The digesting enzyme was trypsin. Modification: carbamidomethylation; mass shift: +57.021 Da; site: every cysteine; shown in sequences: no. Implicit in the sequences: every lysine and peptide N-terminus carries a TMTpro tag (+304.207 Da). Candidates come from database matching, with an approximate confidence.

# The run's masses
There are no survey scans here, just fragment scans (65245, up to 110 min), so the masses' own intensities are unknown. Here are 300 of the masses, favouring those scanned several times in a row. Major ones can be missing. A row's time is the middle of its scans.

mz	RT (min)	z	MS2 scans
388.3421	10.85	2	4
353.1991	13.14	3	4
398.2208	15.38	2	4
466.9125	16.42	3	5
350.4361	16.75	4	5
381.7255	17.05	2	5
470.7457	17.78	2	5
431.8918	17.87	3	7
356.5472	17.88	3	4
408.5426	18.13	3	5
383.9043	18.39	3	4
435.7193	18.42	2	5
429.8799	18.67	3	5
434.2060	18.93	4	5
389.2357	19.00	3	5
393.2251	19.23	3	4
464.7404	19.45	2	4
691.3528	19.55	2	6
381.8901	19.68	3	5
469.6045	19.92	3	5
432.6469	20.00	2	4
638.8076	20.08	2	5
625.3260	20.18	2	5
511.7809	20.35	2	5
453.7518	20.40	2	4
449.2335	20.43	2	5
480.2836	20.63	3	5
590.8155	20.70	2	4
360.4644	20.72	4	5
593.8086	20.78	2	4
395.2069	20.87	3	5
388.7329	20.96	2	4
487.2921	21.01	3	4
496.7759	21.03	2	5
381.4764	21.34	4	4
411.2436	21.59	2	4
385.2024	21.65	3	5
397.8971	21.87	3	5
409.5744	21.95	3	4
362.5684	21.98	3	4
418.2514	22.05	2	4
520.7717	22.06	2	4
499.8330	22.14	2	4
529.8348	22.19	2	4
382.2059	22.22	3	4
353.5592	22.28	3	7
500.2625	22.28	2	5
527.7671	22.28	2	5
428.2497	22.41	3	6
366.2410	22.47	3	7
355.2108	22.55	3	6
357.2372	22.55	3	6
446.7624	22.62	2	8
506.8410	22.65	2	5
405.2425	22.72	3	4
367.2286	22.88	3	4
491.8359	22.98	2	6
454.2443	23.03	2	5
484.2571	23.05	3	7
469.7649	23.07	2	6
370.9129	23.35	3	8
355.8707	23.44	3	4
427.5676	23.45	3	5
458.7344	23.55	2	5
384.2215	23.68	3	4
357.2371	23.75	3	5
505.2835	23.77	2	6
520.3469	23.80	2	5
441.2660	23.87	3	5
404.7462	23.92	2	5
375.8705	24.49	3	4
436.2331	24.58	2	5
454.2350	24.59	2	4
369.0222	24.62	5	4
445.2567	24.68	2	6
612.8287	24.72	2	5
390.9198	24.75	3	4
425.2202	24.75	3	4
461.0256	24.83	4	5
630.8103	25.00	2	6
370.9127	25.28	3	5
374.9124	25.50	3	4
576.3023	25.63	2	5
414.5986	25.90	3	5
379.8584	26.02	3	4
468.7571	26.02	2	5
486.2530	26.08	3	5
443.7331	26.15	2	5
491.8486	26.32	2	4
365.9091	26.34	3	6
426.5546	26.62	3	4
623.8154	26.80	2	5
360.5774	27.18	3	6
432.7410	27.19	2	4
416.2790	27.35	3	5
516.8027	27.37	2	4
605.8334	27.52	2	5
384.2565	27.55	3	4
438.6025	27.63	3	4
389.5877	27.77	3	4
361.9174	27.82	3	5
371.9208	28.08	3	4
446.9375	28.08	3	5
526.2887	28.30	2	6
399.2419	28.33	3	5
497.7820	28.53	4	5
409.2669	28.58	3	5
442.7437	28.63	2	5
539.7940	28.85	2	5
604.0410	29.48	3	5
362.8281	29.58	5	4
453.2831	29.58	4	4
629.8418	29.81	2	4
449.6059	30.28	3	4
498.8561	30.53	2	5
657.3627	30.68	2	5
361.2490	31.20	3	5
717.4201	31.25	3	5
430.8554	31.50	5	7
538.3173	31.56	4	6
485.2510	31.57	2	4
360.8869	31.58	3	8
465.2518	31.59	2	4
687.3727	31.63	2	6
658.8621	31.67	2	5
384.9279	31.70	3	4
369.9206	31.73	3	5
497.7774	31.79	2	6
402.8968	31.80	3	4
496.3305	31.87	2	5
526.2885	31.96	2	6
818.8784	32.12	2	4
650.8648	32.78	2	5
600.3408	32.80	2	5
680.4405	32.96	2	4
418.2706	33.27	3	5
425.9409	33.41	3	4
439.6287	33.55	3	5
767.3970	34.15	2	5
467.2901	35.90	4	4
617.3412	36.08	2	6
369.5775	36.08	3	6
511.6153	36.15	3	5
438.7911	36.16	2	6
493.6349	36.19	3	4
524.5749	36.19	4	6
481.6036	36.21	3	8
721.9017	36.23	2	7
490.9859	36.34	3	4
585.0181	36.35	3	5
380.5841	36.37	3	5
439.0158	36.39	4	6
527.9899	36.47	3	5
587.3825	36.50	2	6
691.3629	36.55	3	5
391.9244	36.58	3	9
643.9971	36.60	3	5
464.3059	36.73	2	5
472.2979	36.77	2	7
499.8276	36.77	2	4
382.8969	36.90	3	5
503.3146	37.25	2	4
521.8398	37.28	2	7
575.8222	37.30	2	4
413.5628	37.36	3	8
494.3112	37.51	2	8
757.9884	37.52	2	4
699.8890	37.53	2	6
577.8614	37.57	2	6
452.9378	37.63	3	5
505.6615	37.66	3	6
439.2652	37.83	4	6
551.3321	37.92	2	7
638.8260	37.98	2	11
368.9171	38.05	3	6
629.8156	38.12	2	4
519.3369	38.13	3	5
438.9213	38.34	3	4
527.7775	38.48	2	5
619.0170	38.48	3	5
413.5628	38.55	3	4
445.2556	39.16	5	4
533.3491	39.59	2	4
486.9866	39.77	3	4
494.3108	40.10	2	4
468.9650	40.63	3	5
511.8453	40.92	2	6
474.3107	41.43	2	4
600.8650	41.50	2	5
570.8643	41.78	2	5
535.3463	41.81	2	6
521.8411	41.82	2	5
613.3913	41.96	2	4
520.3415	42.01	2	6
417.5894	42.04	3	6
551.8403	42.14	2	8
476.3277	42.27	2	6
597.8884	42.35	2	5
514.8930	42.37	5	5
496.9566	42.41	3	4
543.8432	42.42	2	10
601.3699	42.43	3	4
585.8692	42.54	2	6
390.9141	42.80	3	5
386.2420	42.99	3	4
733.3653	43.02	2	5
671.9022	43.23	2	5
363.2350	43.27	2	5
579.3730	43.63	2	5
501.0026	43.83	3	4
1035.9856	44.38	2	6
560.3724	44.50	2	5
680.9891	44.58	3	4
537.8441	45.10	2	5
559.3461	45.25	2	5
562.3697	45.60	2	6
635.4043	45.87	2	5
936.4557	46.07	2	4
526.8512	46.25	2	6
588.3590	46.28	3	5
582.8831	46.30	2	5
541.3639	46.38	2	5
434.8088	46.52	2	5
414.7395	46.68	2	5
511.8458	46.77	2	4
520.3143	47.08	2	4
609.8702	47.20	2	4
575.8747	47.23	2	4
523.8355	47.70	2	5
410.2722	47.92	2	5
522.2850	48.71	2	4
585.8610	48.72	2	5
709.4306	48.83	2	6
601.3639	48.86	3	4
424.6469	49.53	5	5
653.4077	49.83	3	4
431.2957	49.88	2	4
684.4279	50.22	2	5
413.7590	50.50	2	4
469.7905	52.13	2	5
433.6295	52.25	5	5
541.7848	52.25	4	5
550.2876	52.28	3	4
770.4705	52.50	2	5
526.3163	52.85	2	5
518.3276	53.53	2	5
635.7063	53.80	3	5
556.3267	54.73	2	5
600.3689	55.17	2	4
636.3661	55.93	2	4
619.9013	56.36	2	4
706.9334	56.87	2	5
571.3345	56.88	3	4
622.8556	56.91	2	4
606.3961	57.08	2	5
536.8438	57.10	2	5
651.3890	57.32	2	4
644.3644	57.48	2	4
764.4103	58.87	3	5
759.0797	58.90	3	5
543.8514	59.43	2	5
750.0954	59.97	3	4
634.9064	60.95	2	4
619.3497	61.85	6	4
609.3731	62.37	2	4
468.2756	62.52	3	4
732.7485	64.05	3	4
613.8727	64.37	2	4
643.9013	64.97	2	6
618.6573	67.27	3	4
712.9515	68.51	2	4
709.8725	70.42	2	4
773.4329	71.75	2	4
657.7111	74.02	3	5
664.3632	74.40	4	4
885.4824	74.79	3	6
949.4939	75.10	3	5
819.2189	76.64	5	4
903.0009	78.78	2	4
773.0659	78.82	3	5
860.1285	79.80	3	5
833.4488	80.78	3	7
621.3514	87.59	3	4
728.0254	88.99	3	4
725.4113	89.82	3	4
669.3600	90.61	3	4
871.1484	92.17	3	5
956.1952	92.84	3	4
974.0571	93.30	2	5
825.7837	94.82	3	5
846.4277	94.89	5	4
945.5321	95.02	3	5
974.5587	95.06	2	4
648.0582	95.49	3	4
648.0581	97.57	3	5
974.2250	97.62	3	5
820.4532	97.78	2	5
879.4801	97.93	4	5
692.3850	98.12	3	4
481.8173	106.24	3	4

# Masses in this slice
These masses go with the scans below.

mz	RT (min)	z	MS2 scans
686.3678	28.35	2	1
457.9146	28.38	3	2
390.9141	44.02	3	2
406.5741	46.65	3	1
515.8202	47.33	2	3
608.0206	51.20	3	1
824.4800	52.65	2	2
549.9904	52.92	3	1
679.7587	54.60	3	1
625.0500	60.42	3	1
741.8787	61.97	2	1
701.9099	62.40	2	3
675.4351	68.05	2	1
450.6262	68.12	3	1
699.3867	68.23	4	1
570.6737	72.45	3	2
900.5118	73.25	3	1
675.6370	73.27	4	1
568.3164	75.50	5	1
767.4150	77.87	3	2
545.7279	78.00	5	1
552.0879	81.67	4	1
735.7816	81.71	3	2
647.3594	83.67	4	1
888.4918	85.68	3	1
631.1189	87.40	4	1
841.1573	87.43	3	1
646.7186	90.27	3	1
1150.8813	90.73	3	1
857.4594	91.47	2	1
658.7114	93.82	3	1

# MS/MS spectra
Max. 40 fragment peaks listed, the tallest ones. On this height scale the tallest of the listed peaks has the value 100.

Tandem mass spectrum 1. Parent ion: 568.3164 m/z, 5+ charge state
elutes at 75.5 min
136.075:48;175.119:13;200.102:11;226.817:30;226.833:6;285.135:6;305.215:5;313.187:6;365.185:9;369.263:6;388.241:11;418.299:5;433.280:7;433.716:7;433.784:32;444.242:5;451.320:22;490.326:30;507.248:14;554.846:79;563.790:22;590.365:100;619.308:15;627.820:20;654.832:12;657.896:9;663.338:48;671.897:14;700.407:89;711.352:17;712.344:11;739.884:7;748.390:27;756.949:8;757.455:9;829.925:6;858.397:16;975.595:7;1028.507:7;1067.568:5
Interpreted peaks: 175.119 is y1 +R | 388.241 is y3 +GR | 365.185 is y6(2+) +PED | 433.716 is y7(2+) +H | 507.248 is y8(2+) +F | 563.790 is y9(2+) +I | 627.820 is y10(2+) +Q | 663.338 is y11(2+) +A | 748.390 is y13(2+) +GI | 829.925 is y14(2+) +Y | 369.263 is b1(2+) +K | 433.784 is b2(2+) +E | 490.326 is b3(2+) +L | 554.846 is b4(2+) +E | 590.365 is b5(2+) +A | 671.897 is b6(2+) +Y | 700.407 is b7(2+) +G | 756.949 is b8(2+) +I | 711.352 is y6-18 | 619.308 is y10-17(2+) | 654.832 is y11-17(2+) | 739.884 is y13-17(2+) | 200.102 is internal AQ | 285.135 is internal FH | 313.187 is internal IAQ | 136.075 is imm. Y | 305.215 is intact tag | 757.455 is b8(2+) 13C
First choice: KELEAYGIAQIFHPEDGRR - 99%

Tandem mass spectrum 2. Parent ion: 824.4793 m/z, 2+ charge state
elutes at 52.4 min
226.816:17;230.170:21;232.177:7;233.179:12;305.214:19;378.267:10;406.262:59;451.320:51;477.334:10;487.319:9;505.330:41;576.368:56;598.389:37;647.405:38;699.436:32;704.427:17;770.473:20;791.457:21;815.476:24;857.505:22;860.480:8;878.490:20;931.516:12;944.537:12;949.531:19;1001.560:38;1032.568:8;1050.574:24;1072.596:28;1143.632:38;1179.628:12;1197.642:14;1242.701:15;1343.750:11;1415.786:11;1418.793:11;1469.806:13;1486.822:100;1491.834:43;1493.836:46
Interpreted peaks: 451.320 is y1 +K | 598.389 is y2 +F | 699.436 is y3 +T | 770.473 is y4 +A | 857.505 is y5 +S | 944.537 is y6 +S | 1001.560 is y7 +G | 1072.596 is y8 +A | 1143.632 is y9 +A | 1242.701 is y10 +V | 406.262 is b1 +T | 505.330 is b2 +V | 576.368 is b3 +A | 647.405 is b4 +A | 704.427 is b5 +G | 791.457 is b6 +S | 878.490 is b7 +S | 949.531 is b8 +A | 1050.574 is b9 +T | 1197.642 is b10 +F | 487.319 is b2-18 | 860.480 is b7-18 | 931.516 is b8-18 | 1032.568 is b9-18 | 1179.628 is b10-18 | 378.267 is a1 | 477.334 is a2 | 815.476 is p-18(2+) | 305.214 is intact tag
First choice: TVAAGSSATFK - 99%

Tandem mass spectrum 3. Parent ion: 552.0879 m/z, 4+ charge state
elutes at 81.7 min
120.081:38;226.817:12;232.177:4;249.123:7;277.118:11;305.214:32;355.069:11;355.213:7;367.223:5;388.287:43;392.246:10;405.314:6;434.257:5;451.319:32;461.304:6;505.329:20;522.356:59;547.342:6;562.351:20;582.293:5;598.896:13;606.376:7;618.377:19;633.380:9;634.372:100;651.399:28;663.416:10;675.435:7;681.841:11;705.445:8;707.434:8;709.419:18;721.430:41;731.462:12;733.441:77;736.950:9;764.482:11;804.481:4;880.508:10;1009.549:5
Interpreted peaks: 451.319 is y1 +K | 522.356 is y2 +A | 651.399 is y3 +E | 764.482 is y4 +L | 598.896 is y5(2+) +K | 663.416 is y6(2+) +E | 736.950 is y7(2+) +F | 392.246 is b1 +S | 505.329 is b2 +L | 634.372 is b3 +E | 733.441 is b4 +V | 880.508 is b5 +F | 1009.549 is b6 +E | 721.430 is b7(2+) +K | 606.376 is a3 | 705.445 is a4 | 249.123 is internal FE-28 | 277.118 is internal FE | 562.351 is internal EK | 675.435 is internal EKL | 709.419 is internal FEK | 804.481 is internal EKLE | 120.081 is imm. F | 305.214 is intact tag
First choice: SLEVFEKLEAK - 99%

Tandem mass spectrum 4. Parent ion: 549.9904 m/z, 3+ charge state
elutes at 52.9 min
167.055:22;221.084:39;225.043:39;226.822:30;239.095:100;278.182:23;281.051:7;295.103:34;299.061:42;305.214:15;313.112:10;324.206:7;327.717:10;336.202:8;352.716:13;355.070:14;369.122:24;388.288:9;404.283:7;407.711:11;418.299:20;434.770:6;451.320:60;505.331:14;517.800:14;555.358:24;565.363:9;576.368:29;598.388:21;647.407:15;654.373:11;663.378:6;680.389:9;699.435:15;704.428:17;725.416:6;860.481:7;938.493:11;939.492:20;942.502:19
The same neutral mass as scan 2, at another charge. The peaks in common include scan 2's b2, b3, b4, b5, y1, y2 and y3.
Interpreted peaks: 451.320 is y1 +K | 598.388 is y2 +F | 699.435 is y3 +T | 505.331 is b2 +TV | 576.368 is b3 +A | 647.407 is b4 +A | 704.428 is b5 +G | 860.481 is b7-18 | 305.214 is intact tag
First choice: TVAAGSSATFK - 98%

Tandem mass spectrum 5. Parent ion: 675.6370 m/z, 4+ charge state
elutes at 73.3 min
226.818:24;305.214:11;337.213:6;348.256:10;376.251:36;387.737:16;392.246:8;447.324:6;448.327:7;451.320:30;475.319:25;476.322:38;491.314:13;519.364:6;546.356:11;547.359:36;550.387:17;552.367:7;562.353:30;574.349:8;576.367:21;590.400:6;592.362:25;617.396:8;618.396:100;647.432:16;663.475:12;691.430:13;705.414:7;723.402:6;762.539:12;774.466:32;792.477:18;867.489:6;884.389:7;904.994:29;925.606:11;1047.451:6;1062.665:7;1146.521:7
Interpreted peaks: 451.320 is y1 +K | 550.387 is y2 +V | 663.475 is y3 +I | 762.539 is y4 +V | 925.606 is y5 +Y | 1062.665 is y6 +H | 904.994 is y13(2+) | 392.246 is b1 +S | 491.314 is b2 +V | 592.362 is b3 +T | 691.430 is b4 +V | 792.477 is b5 +T | 574.349 is b3-18 | 774.466 is b5-18 | 305.214 is intact tag
First choice: SVTVTVPADATQYHYVIVK - 99%

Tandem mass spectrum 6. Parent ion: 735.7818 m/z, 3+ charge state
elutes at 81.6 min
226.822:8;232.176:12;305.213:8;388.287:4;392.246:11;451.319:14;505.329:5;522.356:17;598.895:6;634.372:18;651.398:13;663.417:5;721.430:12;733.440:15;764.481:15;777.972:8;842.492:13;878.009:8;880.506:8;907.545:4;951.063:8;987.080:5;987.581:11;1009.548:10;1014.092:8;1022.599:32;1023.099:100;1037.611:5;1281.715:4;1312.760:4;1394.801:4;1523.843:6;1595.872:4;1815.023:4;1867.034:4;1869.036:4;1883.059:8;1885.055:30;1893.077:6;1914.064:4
Same neutral mass as scan 3, in a different charge state and at about the same time. Shared peaks include scan 3's b6, b7(2+), y1, y2, y3, y4, y5(2+) and y6(2+).
Interpreted peaks: 451.319 is y1 +K | 522.356 is y2 +A | 651.398 is y3 +E | 764.481 is y4 +L | 598.895 is y5(2+) +K | 663.417 is y6(2+) +E | 907.545 is y10(2+) | 392.246 is b1 +S | 505.329 is b2 +L | 634.372 is b3 +E | 733.440 is b4 +V | 880.506 is b5 +F | 1009.548 is b6 +E | 721.430 is b7(2+) +K | 777.972 is b8(2+) +L | 842.492 is b9(2+) +E | 878.009 is b10(2+) +A | 305.213 is intact tag
First choice: SLEVFEKLEAK - 99%

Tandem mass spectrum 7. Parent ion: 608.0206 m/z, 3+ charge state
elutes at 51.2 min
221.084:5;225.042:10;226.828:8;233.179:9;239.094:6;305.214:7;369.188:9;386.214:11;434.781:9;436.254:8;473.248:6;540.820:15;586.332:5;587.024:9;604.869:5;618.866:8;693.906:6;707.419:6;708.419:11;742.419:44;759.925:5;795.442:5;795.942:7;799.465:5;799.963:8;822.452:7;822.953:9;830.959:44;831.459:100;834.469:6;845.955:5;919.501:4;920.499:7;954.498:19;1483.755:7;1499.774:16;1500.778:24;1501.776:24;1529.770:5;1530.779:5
Interpreted peaks: 386.214 is y4 | 473.248 is y5 +S | 586.332 is y6 +I | 742.419 is y8 +GV | 954.498 is y10 +PD | 693.906 is y11(2+) +K | 436.254 is b1 +M | 434.781 is b2(2+) +K | 540.820 is b4(2+) +PD | 618.866 is b6(2+) +GV | 369.188 is y4-17 | 305.214 is intact tag
First choice: MKPDGVISPGGR - 99%

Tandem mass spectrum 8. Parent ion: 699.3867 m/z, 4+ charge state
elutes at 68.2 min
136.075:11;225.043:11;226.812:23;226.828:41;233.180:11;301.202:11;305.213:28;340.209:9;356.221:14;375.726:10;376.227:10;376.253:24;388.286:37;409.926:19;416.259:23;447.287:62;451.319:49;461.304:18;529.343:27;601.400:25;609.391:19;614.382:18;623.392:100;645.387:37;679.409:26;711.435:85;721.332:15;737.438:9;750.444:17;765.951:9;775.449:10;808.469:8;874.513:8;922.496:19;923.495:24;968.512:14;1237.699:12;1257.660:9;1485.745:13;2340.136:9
Interpreted peaks: 416.259 is y4 | 529.343 is y5 +I | 775.449 is y7 +M(ox)V | 376.253 is b1 +A | 447.287 is b2 +A | 645.387 is b4 +PT | 623.392 is b7(2+) +PAK | 737.438 is b9(2+) +PM | 765.951 is b10(2+) +G | 874.513 is y8-64 | 1257.660 is y12-64 | 1485.745 is y14-64 | 614.382 is b7-18(2+) | 601.400 is internal PAK | 136.075 is imm. Y | 305.213 is intact tag
First choice: AAPTPAKPMGPNDYM(ox)VIGLAR - 90%
Further peaks fit a co-eluting peptide: GVFAAGDCTTVPYK (3+), giving 451.319 is y1 | 461.304 is b2 | 679.409 is b4 | 711.435 is y3 | 750.444 is b5 | 922.496 is b7

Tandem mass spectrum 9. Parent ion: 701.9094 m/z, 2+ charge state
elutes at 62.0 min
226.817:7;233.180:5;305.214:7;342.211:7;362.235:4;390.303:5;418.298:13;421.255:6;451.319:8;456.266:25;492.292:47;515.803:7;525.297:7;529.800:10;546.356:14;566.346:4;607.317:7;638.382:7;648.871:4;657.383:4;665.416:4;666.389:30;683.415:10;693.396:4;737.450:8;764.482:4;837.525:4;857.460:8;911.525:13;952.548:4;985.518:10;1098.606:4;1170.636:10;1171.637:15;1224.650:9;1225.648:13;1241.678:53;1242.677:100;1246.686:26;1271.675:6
Interpreted peaks: 492.292 is y4 | 607.317 is y5 +D | 857.460 is y7 +HI | 985.518 is y8 +Q | 418.298 is b1 +L | 546.356 is b2 +Q | 683.415 is b3 +H | 911.525 is b5 +ID | 456.266 is b5(2+) | 529.800 is b6(2+) +F | 657.383 is b8(2+) +VR | 666.389 is b3-17 | 648.871 is b8-17(2+) | 390.303 is a1 | 693.396 is p-17(2+) | 305.214 is intact tag
First choice: LQHIDFVRA - 99%
Further peaks fit a co-eluting peptide: GYIVVDK (2+), giving 451.319 is y1 | 525.297 is b2 | 566.346 is y2 | 638.382 is b3 | 665.416 is y3 | 737.450 is b4 | 764.482 is y4

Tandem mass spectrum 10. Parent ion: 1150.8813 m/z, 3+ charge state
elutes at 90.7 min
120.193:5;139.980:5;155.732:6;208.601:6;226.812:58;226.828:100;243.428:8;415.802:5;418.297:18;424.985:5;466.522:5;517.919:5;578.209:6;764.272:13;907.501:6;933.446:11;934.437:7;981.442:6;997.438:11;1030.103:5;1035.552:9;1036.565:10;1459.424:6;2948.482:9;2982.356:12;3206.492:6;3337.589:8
Interpreted peaks: nothing assigned
First choice: unidentified

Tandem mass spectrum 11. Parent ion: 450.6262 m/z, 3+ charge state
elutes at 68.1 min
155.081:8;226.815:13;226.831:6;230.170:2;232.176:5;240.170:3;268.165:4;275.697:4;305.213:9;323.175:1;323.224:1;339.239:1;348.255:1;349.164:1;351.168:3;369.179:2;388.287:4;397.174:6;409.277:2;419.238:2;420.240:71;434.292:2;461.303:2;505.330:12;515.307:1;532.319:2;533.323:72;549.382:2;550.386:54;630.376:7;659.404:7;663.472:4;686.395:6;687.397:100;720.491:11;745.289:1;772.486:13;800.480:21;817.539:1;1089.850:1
Interpreted peaks: 550.386 is y2 +VK | 275.697 is y2(2+) | 663.472 is y3 +L | 720.491 is y4 +G | 817.539 is y5 +P | 409.277 is y5(2+) | 420.240 is b1 +D | 533.323 is b2 +I | 630.376 is b3 +P | 687.397 is b4 +G | 800.480 is b5 +L | 434.292 is y1-17 | 505.330 is a2 | 659.404 is a4 | 772.486 is a5 | 155.081 is internal PG | 268.165 is internal IPG | 305.213 is intact tag
First choice: DIPGLVK - 98%

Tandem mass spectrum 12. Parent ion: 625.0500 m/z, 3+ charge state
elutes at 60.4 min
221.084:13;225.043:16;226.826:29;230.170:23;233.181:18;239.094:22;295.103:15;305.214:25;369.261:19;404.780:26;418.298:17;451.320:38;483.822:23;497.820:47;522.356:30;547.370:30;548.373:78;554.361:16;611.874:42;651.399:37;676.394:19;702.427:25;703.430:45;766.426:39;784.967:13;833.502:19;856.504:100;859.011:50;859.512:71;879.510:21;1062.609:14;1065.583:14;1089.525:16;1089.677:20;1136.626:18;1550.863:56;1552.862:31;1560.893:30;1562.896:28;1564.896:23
Interpreted peaks: 451.320 is y1 +K | 522.356 is y2 +A | 651.399 is y3 +E | 766.426 is y4 +D | 879.510 is y5 +I | 1065.583 is y6 +W | 1136.626 is y7 +A | 369.261 is b1(2+) +K | 404.780 is b2(2+) +A | 497.820 is b3(2+) +W | 554.361 is b4(2+) +I | 611.874 is b5(2+) +D | 676.394 is b6(2+) +E | 305.214 is intact tag
First choice: KAWIDEAK - 99%

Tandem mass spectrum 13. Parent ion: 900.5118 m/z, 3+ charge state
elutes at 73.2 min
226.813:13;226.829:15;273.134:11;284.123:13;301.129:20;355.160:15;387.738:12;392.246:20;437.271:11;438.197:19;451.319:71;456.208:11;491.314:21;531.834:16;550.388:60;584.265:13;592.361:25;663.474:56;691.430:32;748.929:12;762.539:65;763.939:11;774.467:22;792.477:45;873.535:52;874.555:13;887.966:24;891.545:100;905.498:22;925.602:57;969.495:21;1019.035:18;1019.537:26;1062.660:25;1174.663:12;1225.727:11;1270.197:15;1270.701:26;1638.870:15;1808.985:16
The same neutral mass as scan 5, in a different charge state and at about the same time. Shared peaks include scan 5's b4, b5, y1, y2, y3, y4, y5 and y6.
Interpreted peaks: 451.319 is y1 +K | 550.388 is y2 +V | 663.474 is y3 +I | 762.539 is y4 +V | 925.602 is y5 +Y | 1062.660 is y6 +H | 531.834 is y6(2+) | 1225.727 is y7 +Y | 1808.985 is y13 | 392.246 is b1 +S | 491.314 is b2 +V | 592.361 is b3 +T | 691.430 is b4 +V | 792.477 is b5 +T | 891.545 is b6 +V | 1174.663 is b9 +PAD | 887.966 is b14(2+) | 969.495 is b15(2+) +Y | 1019.035 is b16(2+) +V | 774.467 is b5-18 | 873.535 is b6-18 | 273.134 is internal YH-28 | 284.123 is internal PAD | 301.129 is internal YH | 355.160 is internal PADA | 456.208 is internal PADAT | 584.265 is internal PADATQ | 1019.537 is b16(2+) 13C
First choice: SVTVTVPADATQYHYVIVK - 99%

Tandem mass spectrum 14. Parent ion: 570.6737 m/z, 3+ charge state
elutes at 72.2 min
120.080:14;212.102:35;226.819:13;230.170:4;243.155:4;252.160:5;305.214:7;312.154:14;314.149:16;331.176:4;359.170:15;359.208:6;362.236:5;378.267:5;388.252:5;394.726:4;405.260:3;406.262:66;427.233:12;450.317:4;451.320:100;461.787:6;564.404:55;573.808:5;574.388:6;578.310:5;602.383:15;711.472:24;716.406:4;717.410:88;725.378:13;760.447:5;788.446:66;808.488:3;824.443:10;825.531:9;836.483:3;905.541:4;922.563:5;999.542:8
Interpreted peaks: 451.320 is y1 +K | 564.404 is y2 +L | 711.472 is y3 +F | 922.563 is y5 +PN | 461.787 is y5(2+) | 406.262 is b1 +T | 602.383 is b3 +PV | 717.410 is b4 +D | 788.446 is b5 +A | 999.542 is b7 +PN | 808.488 is y4-17 | 905.541 is y5-17 | 378.267 is a1 | 574.388 is a3 | 760.447 is a5 | 212.102 is internal PN | 312.154 is internal PVD | 359.170 is internal PNF | 120.080 is imm. F | 305.214 is intact tag
First choice: TPVDAPNFLK - 99%

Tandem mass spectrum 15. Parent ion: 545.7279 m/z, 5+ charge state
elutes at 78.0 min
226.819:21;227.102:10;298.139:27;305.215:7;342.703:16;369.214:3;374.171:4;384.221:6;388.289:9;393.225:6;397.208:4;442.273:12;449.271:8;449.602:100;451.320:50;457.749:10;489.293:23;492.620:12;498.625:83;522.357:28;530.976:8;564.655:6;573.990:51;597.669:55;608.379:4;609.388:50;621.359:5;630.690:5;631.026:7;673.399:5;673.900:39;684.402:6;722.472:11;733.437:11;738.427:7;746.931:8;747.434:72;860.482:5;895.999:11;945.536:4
Interpreted peaks: 451.320 is y1 +K | 522.357 is y2 +A | 609.388 is y3 +S | 722.472 is y4 +L | 442.273 is b1 +H | 684.402 is b3 +LE | 342.703 is b3(2+) | 393.225 is b4(2+) +T | 457.749 is b5(2+) +E | 673.900 is b6(2+) +K | 449.602 is b6(3+) | 747.434 is b7(2+) +F | 498.625 is b7(3+) | 530.976 is b8(3+) +P | 860.482 is b9(2+) +E | 573.990 is b9(3+) | 895.999 is b10(2+) +A | 597.669 is b10(3+) | 945.536 is b11(2+) +V | 630.690 is b11(3+) | 384.221 is b4-18(2+) | 738.427 is b7-18(2+) | 227.102 is internal PE | 298.139 is internal PEA | 374.171 is internal FPE | 397.208 is internal PEAV | 305.215 is intact tag | 631.026 is b11(3+) 13C
First choice: HLETEKFPEAVLLSAK - 99%

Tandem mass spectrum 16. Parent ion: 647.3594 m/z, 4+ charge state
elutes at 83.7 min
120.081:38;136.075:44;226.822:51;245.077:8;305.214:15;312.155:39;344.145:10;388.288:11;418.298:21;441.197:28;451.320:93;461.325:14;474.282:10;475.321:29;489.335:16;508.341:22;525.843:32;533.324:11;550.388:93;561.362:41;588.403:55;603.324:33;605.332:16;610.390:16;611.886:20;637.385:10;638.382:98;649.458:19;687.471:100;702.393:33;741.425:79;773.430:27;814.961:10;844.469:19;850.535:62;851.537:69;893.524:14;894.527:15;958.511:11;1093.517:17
Interpreted peaks: 474.282 is y3 +WLR | 603.324 is y4 +E | 702.393 is y5 +V | 773.430 is y6 +A | 844.469 is y7 +A | 958.511 is y8 +N | 461.325 is b3(2+) +KAL | 525.843 is b4(2+) +E | 561.362 is b5(2+) +A | 611.886 is b6(2+) +T | 741.425 is b9(2+) +SGD | 814.961 is b10(2+) +F | 120.081 is imm. F | 305.214 is intact tag
First choice: KALEATSGDFNAAVEWLR - 99%
Further peaks fit a co-eluting peptide: LAVVYPVDEVVK (3+), giving 451.320 is y1 | 489.335 is b2 | 550.388 is y2 | 588.403 is b3 | 649.458 is y3 | 687.471 is b4 | 850.535 is b5 | 893.524 is y5

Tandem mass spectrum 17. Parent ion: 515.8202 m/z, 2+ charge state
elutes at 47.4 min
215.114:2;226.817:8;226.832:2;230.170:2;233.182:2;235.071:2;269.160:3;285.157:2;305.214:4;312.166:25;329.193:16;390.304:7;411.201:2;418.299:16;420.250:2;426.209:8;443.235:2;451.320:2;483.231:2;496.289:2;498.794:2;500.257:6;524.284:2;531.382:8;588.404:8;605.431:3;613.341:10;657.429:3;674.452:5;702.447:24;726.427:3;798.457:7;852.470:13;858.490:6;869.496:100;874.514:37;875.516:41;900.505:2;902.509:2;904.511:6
Interpreted peaks: 329.193 is y3 +PGR | 443.235 is y4 +N | 500.257 is y5 +G | 613.341 is y6 +I | 418.299 is b1 +L | 531.382 is b2 +I | 588.404 is b3 +G | 702.447 is b4 +N | 215.114 is y2-17 | 312.166 is y3-17 | 426.209 is y4-17 | 483.231 is y5-17 | 390.304 is a1 | 674.452 is a4 | 285.157 is internal IGN | 305.214 is intact tag
First choice: LIGNPGR - 98%

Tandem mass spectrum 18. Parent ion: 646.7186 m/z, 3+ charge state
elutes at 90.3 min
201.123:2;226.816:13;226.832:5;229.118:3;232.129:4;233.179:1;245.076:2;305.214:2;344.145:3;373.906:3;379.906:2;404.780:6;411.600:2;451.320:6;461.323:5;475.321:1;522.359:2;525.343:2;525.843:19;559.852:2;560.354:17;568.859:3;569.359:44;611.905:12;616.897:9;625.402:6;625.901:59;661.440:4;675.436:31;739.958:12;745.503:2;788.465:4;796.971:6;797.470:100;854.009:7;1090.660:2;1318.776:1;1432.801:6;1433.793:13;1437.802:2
Interpreted peaks: 232.129 is y2 +VN | 404.780 is b2(2+) +AK | 461.323 is b3(2+) +L | 525.843 is b4(2+) +E | 569.359 is b5(2+) +S | 625.901 is b6(2+) +L | 675.436 is b7(2+) +V | 739.958 is b8(2+) +E | 797.470 is b9(2+) +D | 854.009 is b10(2+) +L | 560.354 is b5-18(2+) | 616.897 is b6-18(2+) | 788.465 is b9-18(2+) | 201.123 is internal SL | 229.118 is internal VE | 245.076 is internal ED | 344.145 is internal VED | 305.214 is intact tag
First choice: AKLESLVEDLVN - 99%

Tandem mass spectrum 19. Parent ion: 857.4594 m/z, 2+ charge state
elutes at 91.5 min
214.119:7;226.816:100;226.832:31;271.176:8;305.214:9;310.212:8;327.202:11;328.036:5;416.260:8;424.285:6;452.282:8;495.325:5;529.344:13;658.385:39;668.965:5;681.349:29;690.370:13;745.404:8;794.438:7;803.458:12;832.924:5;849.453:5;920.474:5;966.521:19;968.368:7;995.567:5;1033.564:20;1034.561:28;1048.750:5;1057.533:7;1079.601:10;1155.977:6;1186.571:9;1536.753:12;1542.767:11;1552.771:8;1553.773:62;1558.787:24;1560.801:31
Interpreted peaks: 416.260 is y4 | 529.344 is y5 +L | 658.385 is y6 +E | 920.474 is y8 +FD | 1033.564 is y9 +I | 452.282 is b1 +F | 681.349 is b3 +ND | 794.438 is b4 +I | 271.176 is y2-17 | 424.285 is a1 | 305.214 is intact tag
First choice: FNDIFDELGALR - 99%

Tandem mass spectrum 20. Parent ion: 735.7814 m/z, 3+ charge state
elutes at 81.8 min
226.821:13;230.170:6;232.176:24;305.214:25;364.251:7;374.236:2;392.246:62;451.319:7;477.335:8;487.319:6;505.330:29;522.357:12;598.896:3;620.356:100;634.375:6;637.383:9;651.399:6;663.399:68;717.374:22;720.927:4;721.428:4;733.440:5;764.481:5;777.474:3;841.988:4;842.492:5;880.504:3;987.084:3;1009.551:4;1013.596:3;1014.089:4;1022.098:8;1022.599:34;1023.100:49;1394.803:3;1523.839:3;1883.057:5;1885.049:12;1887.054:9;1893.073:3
The same neutral mass as scan 3, in a different charge state and at about the same time. Shared peaks include scan 3's b5, b6, b7(2+), y1, y2, y3, y4 and y5(2+).
Interpreted peaks: 451.319 is y1 +K | 522.357 is y2 +A | 651.399 is y3 +E | 764.481 is y4 +L | 598.896 is y5(2+) +K | 392.246 is b1 +S | 505.330 is b2 +L | 634.375 is b3 +E | 733.440 is b4 +V | 880.504 is b5 +F | 1009.551 is b6 +E | 721.428 is b7(2+) +K | 842.492 is b9(2+) +LE | 374.236 is y4-17(2+) | 777.474 is y8-18(2+) | 487.319 is b2-18 | 364.251 is a1 | 477.335 is a2 | 305.214 is intact tag
First choice: SLEVFEKLEAK - 99%

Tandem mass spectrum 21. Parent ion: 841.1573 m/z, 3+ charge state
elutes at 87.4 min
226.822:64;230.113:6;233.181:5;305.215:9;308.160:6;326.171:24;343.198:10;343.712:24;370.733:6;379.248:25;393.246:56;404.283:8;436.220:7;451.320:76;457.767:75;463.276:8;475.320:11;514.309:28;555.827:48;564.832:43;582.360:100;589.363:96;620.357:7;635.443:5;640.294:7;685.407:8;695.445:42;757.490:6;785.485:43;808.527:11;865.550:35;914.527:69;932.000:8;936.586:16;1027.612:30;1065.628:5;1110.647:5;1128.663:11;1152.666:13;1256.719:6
Interpreted peaks: 451.320 is y1 +K | 582.360 is y2 +M | 695.445 is y3 +I | 808.527 is y4 +L | 865.550 is y5 +G | 936.586 is y6 +A | 1065.628 is y7 +E | 1152.666 is y8 +S | 404.283 is b1 +V | 475.320 is b2 +A | 589.363 is b3 +N | 785.485 is b5 +PV | 914.527 is b6 +E | 1027.612 is b7 +I | 1128.663 is b8 +T | 1256.719 is b9 +Q | 1110.647 is b8-18 | 757.490 is a5 | 230.113 is internal TQ | 308.160 is internal PVE-18 | 326.171 is internal PVE | 343.198 is internal ITQ | 305.215 is intact tag
First choice: VANPVEITQISEAGLIMK - 99%

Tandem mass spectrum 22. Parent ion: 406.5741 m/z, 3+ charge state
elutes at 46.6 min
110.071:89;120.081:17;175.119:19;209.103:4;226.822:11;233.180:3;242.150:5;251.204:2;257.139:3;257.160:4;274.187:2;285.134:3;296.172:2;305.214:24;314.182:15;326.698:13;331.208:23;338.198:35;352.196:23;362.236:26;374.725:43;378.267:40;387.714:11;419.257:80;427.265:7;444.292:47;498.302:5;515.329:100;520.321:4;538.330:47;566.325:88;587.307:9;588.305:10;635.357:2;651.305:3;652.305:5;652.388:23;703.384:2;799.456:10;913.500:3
Interpreted peaks: 175.119 is y1 +R | 274.187 is y2 +V | 331.208 is y3 +G | 444.292 is y4 +I | 515.329 is y5 +A | 652.388 is y6 +H | 326.698 is y6(2+) | 799.456 is y7 +F | 419.257 is b1 +N | 566.325 is b2 +F | 703.384 is b3 +H | 352.196 is b3(2+) | 387.714 is b4(2+) +A | 257.160 is y2-17 | 314.182 is y3-17 | 427.265 is y4-17 | 498.302 is y5-17 | 635.357 is y6-17 | 538.330 is a2 | 209.103 is internal HA | 242.150 is internal AIG | 257.139 is internal FH-28 | 285.134 is internal FH | 110.071 is imm. H | 120.081 is imm. F | 305.214 is intact tag
First choice: NFHAIGVR - 99%

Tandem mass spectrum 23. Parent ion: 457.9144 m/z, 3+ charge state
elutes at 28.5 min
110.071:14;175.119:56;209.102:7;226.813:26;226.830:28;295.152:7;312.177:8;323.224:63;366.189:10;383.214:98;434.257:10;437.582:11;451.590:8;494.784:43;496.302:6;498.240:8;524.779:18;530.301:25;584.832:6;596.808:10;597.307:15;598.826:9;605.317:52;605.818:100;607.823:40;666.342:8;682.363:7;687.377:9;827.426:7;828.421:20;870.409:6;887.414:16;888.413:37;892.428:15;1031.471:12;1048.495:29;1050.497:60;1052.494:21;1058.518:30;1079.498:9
Interpreted peaks: 175.119 is y1 +R | 312.177 is y2 +H | 383.214 is y3 +A | 496.302 is y4 +L | 682.363 is y6 +DA | 434.257 is b1 +E | 295.152 is y2-17 | 366.189 is y3-17 | 110.071 is imm. H
First choice: EQQDALAHR - 99%

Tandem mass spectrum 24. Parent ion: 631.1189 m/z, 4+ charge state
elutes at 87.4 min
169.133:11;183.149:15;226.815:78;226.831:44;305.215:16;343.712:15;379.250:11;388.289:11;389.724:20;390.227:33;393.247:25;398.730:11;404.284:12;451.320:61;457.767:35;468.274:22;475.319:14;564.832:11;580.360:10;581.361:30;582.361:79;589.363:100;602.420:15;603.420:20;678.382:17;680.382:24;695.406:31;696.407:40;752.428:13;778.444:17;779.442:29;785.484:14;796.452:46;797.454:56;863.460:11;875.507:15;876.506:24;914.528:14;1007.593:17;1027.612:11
Same neutral mass as scan 21, at another charge and at about the same time. The peaks in common include scan 21's b1, b2, b3, b5, b6, b7, y1 and y2.
Interpreted peaks: 451.320 is y1 +K | 582.361 is y2 +M | 404.284 is b1 +V | 475.319 is b2 +A | 589.363 is b3 +N | 785.484 is b5 +PV | 914.528 is b6 +E | 1027.612 is b7 +I | 305.215 is intact tag
First choice: VANPVEITQISEAGLIMK - 90%

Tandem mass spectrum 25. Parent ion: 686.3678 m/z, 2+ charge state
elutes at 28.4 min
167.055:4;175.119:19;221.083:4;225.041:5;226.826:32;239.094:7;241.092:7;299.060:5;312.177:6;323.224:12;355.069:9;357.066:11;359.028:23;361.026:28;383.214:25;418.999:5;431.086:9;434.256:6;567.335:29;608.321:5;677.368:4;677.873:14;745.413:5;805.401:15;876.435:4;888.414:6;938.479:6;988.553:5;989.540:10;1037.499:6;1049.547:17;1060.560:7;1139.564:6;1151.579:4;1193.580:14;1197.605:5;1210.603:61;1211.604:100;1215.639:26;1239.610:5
The same neutral mass as scan 23, in a different charge state and at about the same time. Recurring here: that scan's b1, y1, y2 and y3.
Interpreted peaks: 175.119 is y1 +R | 312.177 is y2 +H | 383.214 is y3 +A | 567.335 is y5 +AL | 938.479 is y8 +QQD | 434.256 is b1 +E | 805.401 is b4 +QQD | 876.435 is b5 +A | 1060.560 is b7 +LA | 1197.605 is b8 +H | 677.368 is p-18(2+)
First choice: EQQDALAHR - 99%

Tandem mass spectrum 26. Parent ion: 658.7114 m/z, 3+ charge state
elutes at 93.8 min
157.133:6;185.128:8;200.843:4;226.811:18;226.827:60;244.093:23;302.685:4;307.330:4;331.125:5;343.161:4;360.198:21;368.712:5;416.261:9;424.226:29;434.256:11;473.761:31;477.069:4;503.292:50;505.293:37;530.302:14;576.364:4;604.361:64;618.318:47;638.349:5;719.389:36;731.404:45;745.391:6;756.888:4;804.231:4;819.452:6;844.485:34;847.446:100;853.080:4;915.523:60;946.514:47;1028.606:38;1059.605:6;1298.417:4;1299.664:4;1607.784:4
Interpreted peaks: 416.261 is y4 | 503.292 is y5 +S | 618.318 is y6 +D | 731.404 is y7 +L | 844.485 is y8 +L | 915.523 is y9 +A | 1028.606 is y10 +I | 434.256 is b1 +E | 505.293 is b2 +A | 604.361 is b3 +V | 719.389 is b4 +N(deam) | 847.446 is b5 +Q | 946.514 is b6 +V | 1059.605 is b7 +I | 576.364 is a3 | 819.452 is a5 | 157.133 is internal IA-28 | 185.128 is internal IA | 244.093 is internal N(deam)Q | 331.125 is internal DSGA | 343.161 is internal VN(deam)Q
First choice: EAVN(deam)QVIALLDSGALR - 99%

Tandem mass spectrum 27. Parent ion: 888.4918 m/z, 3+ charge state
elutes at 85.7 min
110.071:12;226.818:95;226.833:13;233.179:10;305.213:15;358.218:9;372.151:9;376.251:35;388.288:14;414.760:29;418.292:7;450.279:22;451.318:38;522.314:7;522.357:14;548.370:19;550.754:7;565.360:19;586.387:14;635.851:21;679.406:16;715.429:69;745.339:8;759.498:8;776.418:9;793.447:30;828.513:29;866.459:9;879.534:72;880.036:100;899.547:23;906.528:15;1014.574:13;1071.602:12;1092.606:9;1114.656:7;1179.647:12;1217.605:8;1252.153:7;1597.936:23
Interpreted peaks: 451.318 is y1 +K | 565.360 is y2 +N | 679.406 is y3 +N | 793.447 is y4 +N | 906.528 is y5 +L | 1092.606 is y6 +W | 1179.647 is y7 +S | 376.251 is b1 +A | 586.387 is b3 +PL | 715.429 is b4 +E | 828.513 is b5 +I | 899.547 is b6 +A | 1014.574 is b7 +D | 1071.602 is b8 +G | 776.418 is y4-17 | 372.151 is internal ADGQ | 305.213 is intact tag
First choice: APLEIADGQATISWLNNNK - 99%

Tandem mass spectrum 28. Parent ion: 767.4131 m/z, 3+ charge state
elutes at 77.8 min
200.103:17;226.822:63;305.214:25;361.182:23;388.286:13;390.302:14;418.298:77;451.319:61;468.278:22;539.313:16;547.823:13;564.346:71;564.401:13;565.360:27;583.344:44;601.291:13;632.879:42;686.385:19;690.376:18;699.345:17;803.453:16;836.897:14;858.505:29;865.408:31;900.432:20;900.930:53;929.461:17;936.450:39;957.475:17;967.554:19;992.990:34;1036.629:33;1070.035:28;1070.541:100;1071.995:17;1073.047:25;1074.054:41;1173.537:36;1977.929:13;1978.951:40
Interpreted peaks: 451.319 is y1 +K | 858.505 is y4 +PYF | 564.346 is y6(2+) +LR | 468.278 is b1 +Y | 539.313 is b2 +A | 686.385 is b3 +F | 929.461 is b5 +NE | 1173.537 is b7 +ED | 305.214 is intact tag
First choice: YAFNEEDLRPYFK - 99%

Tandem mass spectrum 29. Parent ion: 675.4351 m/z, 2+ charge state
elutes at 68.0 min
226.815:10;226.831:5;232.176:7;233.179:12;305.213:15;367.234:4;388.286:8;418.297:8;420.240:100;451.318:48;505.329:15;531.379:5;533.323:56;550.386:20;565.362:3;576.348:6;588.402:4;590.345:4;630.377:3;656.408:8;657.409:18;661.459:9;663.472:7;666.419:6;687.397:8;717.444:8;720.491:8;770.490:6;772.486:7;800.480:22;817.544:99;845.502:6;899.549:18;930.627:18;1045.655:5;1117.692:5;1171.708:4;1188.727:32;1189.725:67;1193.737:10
The same neutral mass as scan 11, in a different charge state and at about the same time. Shared peaks include that scan's b2, b3, b4, b5, y2, y3, y4 and y5.
Interpreted peaks: 451.318 is y1 +K | 550.386 is y2 +V | 663.472 is y3 +L | 720.491 is y4 +G | 817.544 is y5 +P | 930.627 is y6 +I | 420.240 is b1 +D | 533.323 is b2 +I | 630.377 is b3 +P | 687.397 is b4 +G | 800.480 is b5 +L | 899.549 is b6 +V | 505.329 is a2 | 772.486 is a5 | 367.234 is internal PGLV | 305.213 is intact tag
First choice: DIPGLVK - 99%

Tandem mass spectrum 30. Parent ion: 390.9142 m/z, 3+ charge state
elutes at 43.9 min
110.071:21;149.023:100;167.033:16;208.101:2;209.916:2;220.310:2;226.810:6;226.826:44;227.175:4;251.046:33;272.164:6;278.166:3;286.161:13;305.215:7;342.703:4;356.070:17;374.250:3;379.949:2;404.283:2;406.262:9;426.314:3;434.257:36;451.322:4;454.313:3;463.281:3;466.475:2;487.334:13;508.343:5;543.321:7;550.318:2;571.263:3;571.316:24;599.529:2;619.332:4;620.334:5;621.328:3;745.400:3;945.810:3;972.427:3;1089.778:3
Interpreted peaks: nothing assigned
First choice: no reliable match

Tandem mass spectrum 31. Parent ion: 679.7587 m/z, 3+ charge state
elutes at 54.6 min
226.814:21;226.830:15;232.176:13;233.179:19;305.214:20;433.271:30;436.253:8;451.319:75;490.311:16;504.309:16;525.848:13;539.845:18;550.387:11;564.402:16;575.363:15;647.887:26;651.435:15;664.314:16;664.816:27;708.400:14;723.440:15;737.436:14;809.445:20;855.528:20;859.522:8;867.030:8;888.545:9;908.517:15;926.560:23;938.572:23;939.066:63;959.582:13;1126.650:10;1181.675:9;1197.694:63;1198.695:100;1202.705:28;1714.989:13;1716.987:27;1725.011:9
Interpreted peaks: nothing assigned
First choice: not identified
Part of the spectrum fits: QAGFTVK (2+), giving 451.319 is y1 | 504.309 is b2 | 550.387 is y2 | 651.435 is y3 | 708.400 is b4 | 809.445 is b5 | 855.528 is y5 | 908.517 is b6 | 926.560 is y6

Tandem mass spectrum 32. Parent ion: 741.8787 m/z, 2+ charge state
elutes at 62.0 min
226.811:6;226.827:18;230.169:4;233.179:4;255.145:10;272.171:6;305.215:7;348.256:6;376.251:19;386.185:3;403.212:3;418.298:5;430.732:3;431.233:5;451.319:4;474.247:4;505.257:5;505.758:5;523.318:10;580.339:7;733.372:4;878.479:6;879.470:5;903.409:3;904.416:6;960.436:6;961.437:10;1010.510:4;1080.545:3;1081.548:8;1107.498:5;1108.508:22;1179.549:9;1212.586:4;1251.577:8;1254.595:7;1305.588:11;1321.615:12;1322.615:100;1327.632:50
Interpreted peaks: 272.171 is y2 +PR | 403.212 is y3 +M | 474.247 is y4 +A | 903.409 is y8 | 960.436 is y9 +G | 1107.498 is y10 +F | 376.251 is b1 +A | 523.318 is b2 +F | 580.339 is b3 +G | 1080.545 is b8 | 255.145 is y2-17 | 386.185 is y3-17 | 348.256 is a1 | 733.372 is p-17(2+) | 305.215 is intact tag
First choice: AFGPSNMAMPR - 99%

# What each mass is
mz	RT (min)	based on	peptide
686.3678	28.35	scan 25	EQQDALAHR
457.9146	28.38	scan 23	EQQDALAHR
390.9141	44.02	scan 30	unknown
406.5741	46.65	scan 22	NFHAIGVR
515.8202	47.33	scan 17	LIGNPGR
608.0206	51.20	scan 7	MKPDGVISPGGR
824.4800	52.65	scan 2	TVAAGSSATFK
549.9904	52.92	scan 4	TVAAGSSATFK
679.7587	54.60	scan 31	unknown
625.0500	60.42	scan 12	KAWIDEAK
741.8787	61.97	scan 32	AFGPSNMAMPR
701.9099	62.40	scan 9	LQHIDFVRA
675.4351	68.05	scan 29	DIPGLVK
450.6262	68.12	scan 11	DIPGLVK
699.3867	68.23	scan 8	AAPTPAKPMGPNDYM(ox)VIGLAR
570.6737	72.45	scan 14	TPVDAPNFLK
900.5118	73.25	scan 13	SVTVTVPADATQYHYVIVK
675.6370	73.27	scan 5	SVTVTVPADATQYHYVIVK
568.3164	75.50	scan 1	KELEAYGIAQIFHPEDGRR
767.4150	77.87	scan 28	YAFNEEDLRPYFK
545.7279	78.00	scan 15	HLETEKFPEAVLLSAK
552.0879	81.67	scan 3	SLEVFEKLEAK
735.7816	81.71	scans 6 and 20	SLEVFEKLEAK
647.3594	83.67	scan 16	KALEATSGDFNAAVEWLR
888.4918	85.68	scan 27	APLEIADGQATISWLNNNK
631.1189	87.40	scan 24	VANPVEITQISEAGLIMK
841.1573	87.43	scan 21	VANPVEITQISEAGLIMK
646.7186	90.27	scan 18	AKLESLVEDLVN
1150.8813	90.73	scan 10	unknown
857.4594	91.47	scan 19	FNDIFDELGALR
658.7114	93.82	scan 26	EAVN(deam)QVIALLDSGALR